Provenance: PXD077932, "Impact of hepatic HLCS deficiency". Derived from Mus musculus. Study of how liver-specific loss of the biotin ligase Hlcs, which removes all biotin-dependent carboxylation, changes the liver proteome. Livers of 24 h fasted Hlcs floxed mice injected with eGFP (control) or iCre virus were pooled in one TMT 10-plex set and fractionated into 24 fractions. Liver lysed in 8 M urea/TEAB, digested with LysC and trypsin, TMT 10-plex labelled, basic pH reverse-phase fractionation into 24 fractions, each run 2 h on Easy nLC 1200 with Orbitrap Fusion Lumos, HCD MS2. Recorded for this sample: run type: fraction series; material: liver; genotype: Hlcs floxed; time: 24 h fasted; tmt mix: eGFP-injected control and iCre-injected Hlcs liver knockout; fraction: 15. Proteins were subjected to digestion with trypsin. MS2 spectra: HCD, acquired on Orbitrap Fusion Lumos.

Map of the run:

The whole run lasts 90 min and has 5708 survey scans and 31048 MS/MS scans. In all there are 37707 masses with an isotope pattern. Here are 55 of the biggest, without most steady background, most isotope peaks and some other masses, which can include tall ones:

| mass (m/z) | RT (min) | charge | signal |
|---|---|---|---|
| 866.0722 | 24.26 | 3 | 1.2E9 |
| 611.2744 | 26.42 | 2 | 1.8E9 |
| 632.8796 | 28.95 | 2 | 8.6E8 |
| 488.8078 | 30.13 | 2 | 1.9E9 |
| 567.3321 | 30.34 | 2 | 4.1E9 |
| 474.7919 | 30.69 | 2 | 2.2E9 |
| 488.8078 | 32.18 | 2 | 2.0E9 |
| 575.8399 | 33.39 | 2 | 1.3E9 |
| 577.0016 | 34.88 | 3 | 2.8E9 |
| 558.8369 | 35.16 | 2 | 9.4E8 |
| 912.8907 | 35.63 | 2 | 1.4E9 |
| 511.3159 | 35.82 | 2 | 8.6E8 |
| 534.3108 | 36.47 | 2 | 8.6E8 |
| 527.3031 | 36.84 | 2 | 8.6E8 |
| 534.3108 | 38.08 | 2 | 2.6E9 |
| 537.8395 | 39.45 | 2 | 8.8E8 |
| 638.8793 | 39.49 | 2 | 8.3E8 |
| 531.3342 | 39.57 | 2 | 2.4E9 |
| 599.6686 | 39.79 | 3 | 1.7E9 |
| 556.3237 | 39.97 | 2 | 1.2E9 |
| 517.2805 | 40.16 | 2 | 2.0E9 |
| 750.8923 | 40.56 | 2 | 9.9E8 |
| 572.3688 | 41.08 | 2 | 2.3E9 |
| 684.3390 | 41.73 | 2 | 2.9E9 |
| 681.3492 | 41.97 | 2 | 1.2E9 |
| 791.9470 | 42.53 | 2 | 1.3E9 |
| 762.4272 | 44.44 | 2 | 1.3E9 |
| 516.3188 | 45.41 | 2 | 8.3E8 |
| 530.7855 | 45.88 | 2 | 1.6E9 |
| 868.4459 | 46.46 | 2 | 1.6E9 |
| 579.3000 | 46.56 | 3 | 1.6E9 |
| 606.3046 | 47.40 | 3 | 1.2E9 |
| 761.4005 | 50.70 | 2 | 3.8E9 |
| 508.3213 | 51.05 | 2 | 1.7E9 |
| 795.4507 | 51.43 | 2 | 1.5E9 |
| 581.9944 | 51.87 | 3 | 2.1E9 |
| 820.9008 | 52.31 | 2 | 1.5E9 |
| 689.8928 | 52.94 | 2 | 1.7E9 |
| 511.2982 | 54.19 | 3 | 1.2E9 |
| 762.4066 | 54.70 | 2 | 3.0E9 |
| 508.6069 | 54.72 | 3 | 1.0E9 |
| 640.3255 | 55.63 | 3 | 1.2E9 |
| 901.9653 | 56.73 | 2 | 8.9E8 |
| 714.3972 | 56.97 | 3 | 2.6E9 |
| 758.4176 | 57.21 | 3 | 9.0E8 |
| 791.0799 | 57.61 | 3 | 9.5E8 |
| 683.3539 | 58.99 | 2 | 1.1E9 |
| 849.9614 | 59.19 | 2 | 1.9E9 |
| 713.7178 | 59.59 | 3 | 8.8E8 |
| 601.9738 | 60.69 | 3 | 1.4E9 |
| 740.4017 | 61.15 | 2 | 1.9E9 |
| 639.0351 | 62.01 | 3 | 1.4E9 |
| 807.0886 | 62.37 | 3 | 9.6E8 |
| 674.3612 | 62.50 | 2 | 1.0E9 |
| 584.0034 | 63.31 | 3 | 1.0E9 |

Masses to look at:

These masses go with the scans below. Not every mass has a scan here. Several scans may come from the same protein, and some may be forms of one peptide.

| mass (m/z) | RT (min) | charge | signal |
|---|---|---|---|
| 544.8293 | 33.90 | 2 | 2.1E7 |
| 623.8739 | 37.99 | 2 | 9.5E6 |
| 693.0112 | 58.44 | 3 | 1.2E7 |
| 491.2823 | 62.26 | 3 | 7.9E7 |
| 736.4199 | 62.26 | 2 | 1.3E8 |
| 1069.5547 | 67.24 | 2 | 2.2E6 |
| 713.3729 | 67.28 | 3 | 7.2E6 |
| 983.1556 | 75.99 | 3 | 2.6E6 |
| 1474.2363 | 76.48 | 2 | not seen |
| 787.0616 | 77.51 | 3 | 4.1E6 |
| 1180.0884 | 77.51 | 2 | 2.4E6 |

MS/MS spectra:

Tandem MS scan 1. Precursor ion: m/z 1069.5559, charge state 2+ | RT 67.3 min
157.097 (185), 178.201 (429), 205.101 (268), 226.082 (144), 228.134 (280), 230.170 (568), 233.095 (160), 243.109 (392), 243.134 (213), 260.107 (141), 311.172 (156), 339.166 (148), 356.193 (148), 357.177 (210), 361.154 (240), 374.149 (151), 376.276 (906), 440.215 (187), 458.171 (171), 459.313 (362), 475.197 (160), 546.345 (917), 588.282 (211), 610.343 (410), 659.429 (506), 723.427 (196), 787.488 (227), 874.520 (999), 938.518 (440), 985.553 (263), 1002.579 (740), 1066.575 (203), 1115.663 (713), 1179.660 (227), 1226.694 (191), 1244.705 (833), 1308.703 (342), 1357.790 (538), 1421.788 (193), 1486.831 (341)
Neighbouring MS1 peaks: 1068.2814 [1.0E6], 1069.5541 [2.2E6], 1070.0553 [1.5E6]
Proposed peptide: TMQNLEIELQSQLSM(ox)K(tmt) (0.99)
Protein: Keratin, type I cytoskeletal 14 (KRT14, P02533, Homo sapiens) (or a close relative), a common contaminant
Interpreted peaks: a2 (205.101), tag ion (230.170), b2 (233.095), internal NLE-H2O (339.166), internal QNL (356.193), internal NLE (357.177), b3 (361.154), internal MQN (374.149), y1 (376.276), b4-NH3 (458.171), y2-CH4SO (459.313), b4 (475.197), y3-CH4SO (546.345), b5 (588.282), y3 (610.343), y4-CH4SO (659.429), y4 (723.427), y5-CH4SO (787.488), y6-CH4SO (874.520), y6 (938.518), y7-CH4SO (1002.579), y7 (1066.575), y8-CH4SO (1115.663), y8 (1179.660), y9-CH4SO (1244.705), y9 (1308.703), y10-CH4SO (1357.790), y10 (1421.788), y11-CH4SO (1486.831)

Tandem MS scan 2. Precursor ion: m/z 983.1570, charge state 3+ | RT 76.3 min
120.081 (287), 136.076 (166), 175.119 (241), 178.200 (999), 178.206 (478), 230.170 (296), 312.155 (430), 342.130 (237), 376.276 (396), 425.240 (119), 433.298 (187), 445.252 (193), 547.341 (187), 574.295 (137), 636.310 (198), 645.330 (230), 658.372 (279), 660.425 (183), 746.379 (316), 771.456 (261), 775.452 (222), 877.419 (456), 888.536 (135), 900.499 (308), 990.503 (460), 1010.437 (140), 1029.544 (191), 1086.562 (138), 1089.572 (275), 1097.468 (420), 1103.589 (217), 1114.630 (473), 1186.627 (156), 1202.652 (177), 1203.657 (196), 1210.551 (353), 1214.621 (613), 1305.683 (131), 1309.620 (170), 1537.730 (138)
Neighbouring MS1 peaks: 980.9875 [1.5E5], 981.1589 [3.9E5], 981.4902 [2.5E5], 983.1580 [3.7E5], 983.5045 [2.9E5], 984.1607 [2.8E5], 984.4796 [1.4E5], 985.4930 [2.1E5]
Proposed peptide: (tmt)-ISNGGLEEGQPVDLVLSC(cam)VDNFEAR (0.99)
Protein: Ubiquitin-like modifier-activating enzyme 5 (Uba5, Q8VE47)
Interpreted peaks: imm(F) (120.081), y1 (175.119), tag ion (230.170), internal PVD (312.155), internal PVDL (425.240), y5 (636.310), b5 (658.372), b6 (771.456), b7 (900.499), y8 (1010.437), b8 (1029.544), b9 (1086.562), y9 (1097.468), a10 (1186.627), y10 (1210.551), b10 (1214.621), y11 (1309.620), y13 (1537.730)

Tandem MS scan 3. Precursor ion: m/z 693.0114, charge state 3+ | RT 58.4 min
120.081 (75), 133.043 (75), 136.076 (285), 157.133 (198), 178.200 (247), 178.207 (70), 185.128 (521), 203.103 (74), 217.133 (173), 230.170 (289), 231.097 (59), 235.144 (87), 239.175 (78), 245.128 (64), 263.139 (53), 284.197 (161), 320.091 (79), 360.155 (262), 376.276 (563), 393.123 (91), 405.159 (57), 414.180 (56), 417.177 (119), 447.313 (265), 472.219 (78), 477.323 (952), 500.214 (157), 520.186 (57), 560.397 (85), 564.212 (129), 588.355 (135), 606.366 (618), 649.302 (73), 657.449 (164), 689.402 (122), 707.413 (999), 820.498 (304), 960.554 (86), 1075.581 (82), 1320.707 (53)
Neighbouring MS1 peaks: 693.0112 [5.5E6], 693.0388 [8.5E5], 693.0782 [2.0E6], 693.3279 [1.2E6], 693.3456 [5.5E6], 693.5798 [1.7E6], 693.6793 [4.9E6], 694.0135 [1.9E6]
Proposed peptide: IAVYSC(cam)PFDGM(ox)ITETK(tmt) (0.85); else anything else (0.15)
Protein: T-complex protein 1 subunit theta (Cct8, P42932)
Interpreted peaks: imm(F) (120.081), imm(C(cam)) (133.043), imm(Y) (136.076), a2 (157.133), b2 (185.128), internal TE-CO (203.103), internal PF-CO (217.133), tag ion (230.170), internal TE (231.097), internal VY-CO (235.144), internal PF (245.128), internal VY (263.139), b3 (284.197), internal DGM(ox) (320.091), internal PFD (360.155), y1 (376.276), internal C(cam)PF (405.159), internal PFDG (417.177), y2 (477.323), internal C(cam)PFD (520.186), internal PFDGM(ox) (564.212), y3-H2O (588.355), y3 (606.366), y4-H2O (689.402), y4 (707.413), y5 (820.498), y7-CH4SO (960.554), y8-CH4SO (1075.581)

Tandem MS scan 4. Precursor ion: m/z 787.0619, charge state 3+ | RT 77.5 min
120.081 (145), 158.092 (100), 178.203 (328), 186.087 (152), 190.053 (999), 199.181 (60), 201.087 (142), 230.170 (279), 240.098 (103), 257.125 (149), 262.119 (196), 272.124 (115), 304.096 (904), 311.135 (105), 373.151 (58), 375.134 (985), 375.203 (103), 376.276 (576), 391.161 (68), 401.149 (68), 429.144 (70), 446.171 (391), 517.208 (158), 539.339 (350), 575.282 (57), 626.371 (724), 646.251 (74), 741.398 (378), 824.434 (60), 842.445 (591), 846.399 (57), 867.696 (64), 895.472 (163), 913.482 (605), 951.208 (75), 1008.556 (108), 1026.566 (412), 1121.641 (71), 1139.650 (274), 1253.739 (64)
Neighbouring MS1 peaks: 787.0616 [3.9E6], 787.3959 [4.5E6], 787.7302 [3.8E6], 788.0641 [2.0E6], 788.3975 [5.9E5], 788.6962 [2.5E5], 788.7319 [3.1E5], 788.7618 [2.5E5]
Proposed peptide: (ac)-M(ox)NAAAEAEFNILLATDSYK(tmt) (0.99)
Protein: Nicotinamide phosphoribosyltransferase (Nampt, Q99KQ4)
Interpreted peaks: imm(F) (120.081), internal NA-CO (158.092), internal NA (186.087), b1 (190.053), internal AE (201.087), tag ion (230.170), b2-CH4SO (240.098), internal NAA (257.125), internal FN (262.119), internal AAE (272.124), b2 (304.096), b3-CH4SO (311.135), internal EFN-H2O (373.151), b3 (375.134), internal FNI (375.203), y1 (376.276), internal EFN (391.161), b4-NH3 (429.144), b4 (446.171), b5 (517.208), y2 (539.339), y3 (626.371), b6 (646.251), y4 (741.398), y5-H2O (824.434), y5 (842.445), y6-H2O (895.472), y6 (913.482), y7-H2O (1008.556), y7 (1026.566), y8-H2O (1121.641), y8 (1139.650)

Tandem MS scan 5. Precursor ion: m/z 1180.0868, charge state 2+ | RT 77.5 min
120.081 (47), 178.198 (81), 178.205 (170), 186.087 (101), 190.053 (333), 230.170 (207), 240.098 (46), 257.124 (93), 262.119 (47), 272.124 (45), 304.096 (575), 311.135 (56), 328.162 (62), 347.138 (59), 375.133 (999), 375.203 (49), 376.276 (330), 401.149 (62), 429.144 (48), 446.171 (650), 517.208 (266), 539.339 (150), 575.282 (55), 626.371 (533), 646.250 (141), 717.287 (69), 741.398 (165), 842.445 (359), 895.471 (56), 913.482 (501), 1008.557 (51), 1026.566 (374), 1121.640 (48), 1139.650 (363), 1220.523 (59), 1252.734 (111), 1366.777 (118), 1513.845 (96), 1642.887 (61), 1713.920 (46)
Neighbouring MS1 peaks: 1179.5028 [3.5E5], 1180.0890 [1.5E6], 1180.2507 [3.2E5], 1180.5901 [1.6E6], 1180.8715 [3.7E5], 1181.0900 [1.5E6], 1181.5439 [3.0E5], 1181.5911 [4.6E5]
Same neutral mass as scan 4, at another charge and at about the same time. Recurring here: that scan's y1, y2, y3, y4, y5, y6, y7 and y8.
Proposed peptide: (ac)-M(ox)NAAAEAEFNILLATDSYK(tmt) (0.99)
Protein: Nicotinamide phosphoribosyltransferase (Nampt, Q99KQ4)
Interpreted peaks: imm(F) (120.081), internal NA (186.087), b1 (190.053), tag ion (230.170), b2-CH4SO (240.098), internal NAA (257.124), internal FN (262.119), internal AAE (272.124), b2 (304.096), b3-CH4SO (311.135), internal NAAA (328.162), a3 (347.138), b3 (375.133), internal FNI (375.203), y1 (376.276), b4-NH3 (429.144), b4 (446.171), b5 (517.208), y2 (539.339), y3 (626.371), b6 (646.250), b7 (717.287), y4 (741.398), y5 (842.445), y6-H2O (895.471), y6 (913.482), y7-H2O (1008.557), y7 (1026.566), y8-H2O (1121.640), y8 (1139.650), b11 (1220.523), y9 (1252.734), y10 (1366.777), y11 (1513.845), y12 (1642.887), y13 (1713.920)

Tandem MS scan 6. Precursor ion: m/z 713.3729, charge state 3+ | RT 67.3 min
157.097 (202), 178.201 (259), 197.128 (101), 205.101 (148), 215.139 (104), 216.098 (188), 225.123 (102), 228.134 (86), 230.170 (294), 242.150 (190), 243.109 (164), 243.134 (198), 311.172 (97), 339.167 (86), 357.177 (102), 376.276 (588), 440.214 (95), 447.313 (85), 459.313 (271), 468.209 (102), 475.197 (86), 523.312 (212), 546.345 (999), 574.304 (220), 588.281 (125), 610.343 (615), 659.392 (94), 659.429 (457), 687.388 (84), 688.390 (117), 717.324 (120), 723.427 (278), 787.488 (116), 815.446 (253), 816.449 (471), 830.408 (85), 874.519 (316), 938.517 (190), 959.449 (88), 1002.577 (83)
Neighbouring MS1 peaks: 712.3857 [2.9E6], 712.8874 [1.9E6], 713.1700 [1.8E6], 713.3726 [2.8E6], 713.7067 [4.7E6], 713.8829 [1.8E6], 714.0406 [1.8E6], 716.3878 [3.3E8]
Same neutral mass as scan 1, in a different charge state and at about the same time. The peaks in common include that scan's b4, b5, y1, y3, y4 and y6.
Proposed peptide: TMQNLEIELQSQLSM(ox)K(tmt) (0.99)
Protein: Keratin, type I cytoskeletal 14 (KRT14, P02533, Homo sapiens) (or a close relative), a common contaminant
Interpreted peaks: a2 (205.101), tag ion (230.170), internal NLE-H2O (339.167), internal NLE (357.177), y1 (376.276), y2-CH4SO (459.313), b4 (475.197), y2 (523.312), y3-CH4SO (546.345), b5 (588.281), y3 (610.343), y4-CH4SO (659.429), b6 (717.324), y4 (723.427), y5-CH4SO (787.488), b7 (830.408), y6-CH4SO (874.519), y6 (938.517), b8 (959.449), y7-CH4SO (1002.577)

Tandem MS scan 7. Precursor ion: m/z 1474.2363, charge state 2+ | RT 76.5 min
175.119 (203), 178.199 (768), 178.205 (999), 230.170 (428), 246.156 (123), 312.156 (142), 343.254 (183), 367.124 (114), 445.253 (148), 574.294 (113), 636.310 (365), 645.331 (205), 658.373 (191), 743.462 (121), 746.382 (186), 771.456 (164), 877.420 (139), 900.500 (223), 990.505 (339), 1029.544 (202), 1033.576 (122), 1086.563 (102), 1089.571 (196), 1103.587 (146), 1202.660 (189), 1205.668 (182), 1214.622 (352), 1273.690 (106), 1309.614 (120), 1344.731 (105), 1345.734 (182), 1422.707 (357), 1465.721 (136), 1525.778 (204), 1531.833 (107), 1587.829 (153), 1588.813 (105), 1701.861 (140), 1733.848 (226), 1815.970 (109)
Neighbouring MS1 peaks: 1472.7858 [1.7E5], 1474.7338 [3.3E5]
Same neutral mass as scan 2, at another charge and at about the same time. Recurring here: that scan's b6, b7, b8, b9, b10, y1, y5 and y11.
Proposed peptide: (tmt)-ISNGGLEEGQPVDLVLSC(cam)VDNFEAR (0.99)
Protein: Ubiquitin-like modifier-activating enzyme 5 (Uba5, Q8VE47)
Interpreted peaks: y1 (175.119), tag ion (230.170), y2 (246.156), internal PVD (312.156), b1 (343.254), y5 (636.310), b5 (658.373), a6 (743.462), b6 (771.456), b7 (900.500), b8 (1029.544), b9 (1086.563), b10 (1214.622), y11 (1309.614), y12 (1422.707), p-NH3++ (1465.721), b13 (1525.778), y15 (1733.848)

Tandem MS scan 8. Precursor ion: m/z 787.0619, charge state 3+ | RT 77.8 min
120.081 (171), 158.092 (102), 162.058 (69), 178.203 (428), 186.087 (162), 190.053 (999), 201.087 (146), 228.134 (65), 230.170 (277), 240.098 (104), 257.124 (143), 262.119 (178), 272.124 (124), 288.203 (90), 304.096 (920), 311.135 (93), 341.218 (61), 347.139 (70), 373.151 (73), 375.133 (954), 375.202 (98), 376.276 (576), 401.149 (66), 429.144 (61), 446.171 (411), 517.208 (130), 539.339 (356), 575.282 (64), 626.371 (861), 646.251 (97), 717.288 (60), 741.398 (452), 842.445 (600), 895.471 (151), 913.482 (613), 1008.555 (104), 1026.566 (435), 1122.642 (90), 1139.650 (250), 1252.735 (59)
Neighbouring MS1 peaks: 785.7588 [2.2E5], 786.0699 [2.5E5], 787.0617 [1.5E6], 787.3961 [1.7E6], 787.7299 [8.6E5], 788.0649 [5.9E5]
The same precursor as scan 4 and at about the same time. Shared peaks include scan 4's y1, y2, y3, y4, y5, y6, y7 and y8.
Proposed peptide: (ac)-M(ox)NAAAEAEFNILLATDSYK(tmt) (0.99)
Protein: Nicotinamide phosphoribosyltransferase (Nampt, Q99KQ4)
Interpreted peaks: imm(F) (120.081), internal NA-CO (158.092), a1 (162.058), internal NA (186.087), b1 (190.053), internal AE (201.087), internal NI (228.134), tag ion (230.170), b2-CH4SO (240.098), internal NAA (257.124), internal FN (262.119), internal AAE (272.124), b2 (304.096), b3-CH4SO (311.135), internal NIL (341.218), a3 (347.139), b3 (375.133), internal FNI (375.202), y1 (376.276), b4-NH3 (429.144), b4 (446.171), b5 (517.208), y2 (539.339), y3 (626.371), b6 (646.251), b7 (717.288), y4 (741.398), y5 (842.445), y6-H2O (895.471), y6 (913.482), y7-H2O (1008.555), y7 (1026.566), y8 (1139.650), y9 (1252.735)

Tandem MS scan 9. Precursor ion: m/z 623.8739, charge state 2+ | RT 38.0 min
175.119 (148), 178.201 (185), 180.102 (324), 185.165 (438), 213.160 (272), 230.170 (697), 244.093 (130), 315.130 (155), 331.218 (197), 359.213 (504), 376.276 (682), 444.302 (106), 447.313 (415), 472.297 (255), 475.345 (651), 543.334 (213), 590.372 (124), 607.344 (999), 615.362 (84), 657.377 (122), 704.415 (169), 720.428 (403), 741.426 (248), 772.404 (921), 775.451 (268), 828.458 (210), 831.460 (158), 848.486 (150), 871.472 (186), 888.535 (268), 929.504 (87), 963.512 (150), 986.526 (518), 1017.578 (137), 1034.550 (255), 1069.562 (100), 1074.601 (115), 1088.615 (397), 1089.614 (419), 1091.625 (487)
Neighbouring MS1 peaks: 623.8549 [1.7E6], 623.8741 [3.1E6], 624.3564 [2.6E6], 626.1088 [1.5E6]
Proposed peptide: (tmt)-ELANDVK(tmt) (0.99)
Protein: Sulfhydryl oxidase 1 (Qsox1, Q8BND5)
Interpreted peaks: tag ion (230.170), a1 (331.218), b1 (359.213), y1 (376.276), a2 (444.302), b2 (472.297), y2 (475.345), b3 (543.334), y3 (590.372), p-NH3++ (615.362), b4 (657.377), y4 (704.415), b5 (772.404), y5 (775.451), b6 (871.472), y6 (888.535)

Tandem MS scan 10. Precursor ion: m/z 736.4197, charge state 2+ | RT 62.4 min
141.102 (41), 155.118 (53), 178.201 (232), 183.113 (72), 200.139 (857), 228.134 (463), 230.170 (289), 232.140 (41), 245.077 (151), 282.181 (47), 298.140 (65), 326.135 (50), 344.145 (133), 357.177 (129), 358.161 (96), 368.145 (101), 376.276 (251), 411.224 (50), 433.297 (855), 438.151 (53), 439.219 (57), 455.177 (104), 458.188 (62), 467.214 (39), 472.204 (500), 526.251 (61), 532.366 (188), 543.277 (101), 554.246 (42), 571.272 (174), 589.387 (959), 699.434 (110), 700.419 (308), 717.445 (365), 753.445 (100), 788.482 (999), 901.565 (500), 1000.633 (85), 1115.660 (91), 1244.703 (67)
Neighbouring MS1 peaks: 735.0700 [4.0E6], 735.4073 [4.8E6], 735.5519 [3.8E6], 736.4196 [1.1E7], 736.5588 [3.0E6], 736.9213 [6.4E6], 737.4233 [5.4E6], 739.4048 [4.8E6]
Proposed peptide: NIEDVIAQGVGK(tmt) (0.99)
Protein: Large ribosomal subunit protein P2 (Rplp2, P99027)
Interpreted peaks: a2 (200.139), b2 (228.134), tag ion (230.170), internal ED (245.077), internal EDV-H2O (326.135), internal EDV (344.145), b3 (357.177), internal IED (358.161), y1 (376.276), y2 (433.297), b4-NH3 (455.177), b4 (472.204), y3 (532.366), a5 (543.277), b5-NH3 (554.246), b5 (571.272), y4 (589.387), y5-NH3 (700.419), y5 (717.445), y6 (788.482), y7 (901.565), y8 (1000.633), y9 (1115.660), y10 (1244.703)

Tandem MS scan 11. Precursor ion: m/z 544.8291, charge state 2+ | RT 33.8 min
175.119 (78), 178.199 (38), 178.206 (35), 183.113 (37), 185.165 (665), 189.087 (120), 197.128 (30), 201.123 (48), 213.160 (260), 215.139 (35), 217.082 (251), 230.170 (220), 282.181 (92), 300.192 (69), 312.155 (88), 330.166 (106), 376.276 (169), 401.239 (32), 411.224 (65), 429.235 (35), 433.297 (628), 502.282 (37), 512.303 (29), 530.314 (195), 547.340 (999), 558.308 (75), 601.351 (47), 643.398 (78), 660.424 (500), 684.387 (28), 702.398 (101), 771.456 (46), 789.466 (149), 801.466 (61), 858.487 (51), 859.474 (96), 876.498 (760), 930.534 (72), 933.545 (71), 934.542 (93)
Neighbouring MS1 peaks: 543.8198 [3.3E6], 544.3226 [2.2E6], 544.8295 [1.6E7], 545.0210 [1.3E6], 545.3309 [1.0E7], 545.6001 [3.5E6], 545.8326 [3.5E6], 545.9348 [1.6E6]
Proposed peptide: VISELNGK(tmt) (0.99)
Protein: Large ribosomal subunit protein P2 (Rplp2, P99027)
Interpreted peaks: internal IS-H2O (183.113), a2 (185.165), internal SE-CO (189.087), internal IS (201.123), b2 (213.160), internal SE (217.082), tag ion (230.170), b3-H2O (282.181), b3 (300.192), internal ISE-H2O (312.155), internal ISE (330.166), y1 (376.276), a4 (401.239), b4-H2O (411.224), b4 (429.235), y2 (433.297), y3-NH3 (530.314), y3 (547.340), y4-NH3 (643.398), y4 (660.424), y5-H2O (771.456), y5 (789.466), y6-H2O (858.487), y6-NH3 (859.474), y6 (876.498)

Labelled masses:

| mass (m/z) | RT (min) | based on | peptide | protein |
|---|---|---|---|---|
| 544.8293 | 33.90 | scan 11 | VISELNGK(tmt) | Rplp2 |
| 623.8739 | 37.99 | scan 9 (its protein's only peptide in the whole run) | (tmt)-ELANDVK(tmt) | Qsox1 (rests on one peptide) |
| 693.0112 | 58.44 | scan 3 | IAVYSC(cam)PFDGM(ox)ITETK(tmt) | Cct8 |
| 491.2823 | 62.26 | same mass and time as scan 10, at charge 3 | NIEDVIAQGVGK(tmt) | Rplp2 |
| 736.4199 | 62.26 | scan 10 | NIEDVIAQGVGK(tmt) | Rplp2 |
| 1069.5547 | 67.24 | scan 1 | TMQNLEIELQSQLSM(ox)K(tmt) | KRT14 of Homo sapiens (or a close relative), a contaminant |
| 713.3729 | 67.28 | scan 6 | TMQNLEIELQSQLSM(ox)K(tmt) | KRT14 of Homo sapiens (or a close relative), a contaminant |
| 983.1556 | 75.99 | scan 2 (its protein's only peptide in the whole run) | (tmt)-ISNGGLEEGQPVDLVLSC(cam)VDNFEAR | Uba5 (rests on one peptide) |
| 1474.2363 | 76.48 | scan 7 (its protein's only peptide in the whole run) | (tmt)-ISNGGLEEGQPVDLVLSC(cam)VDNFEAR | Uba5 (rests on one peptide) |
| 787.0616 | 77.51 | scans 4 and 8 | (ac)-M(ox)NAAAEAEFNILLATDSYK(tmt) | Nampt |
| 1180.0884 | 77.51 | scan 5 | (ac)-M(ox)NAAAEAEFNILLATDSYK(tmt) | Nampt |

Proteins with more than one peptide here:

- Scans 10 and 11: 2 peptides of Large ribosomal subunit protein P2 (Rplp2, P99027). These scans cover residues 42-61 of its 115 residues.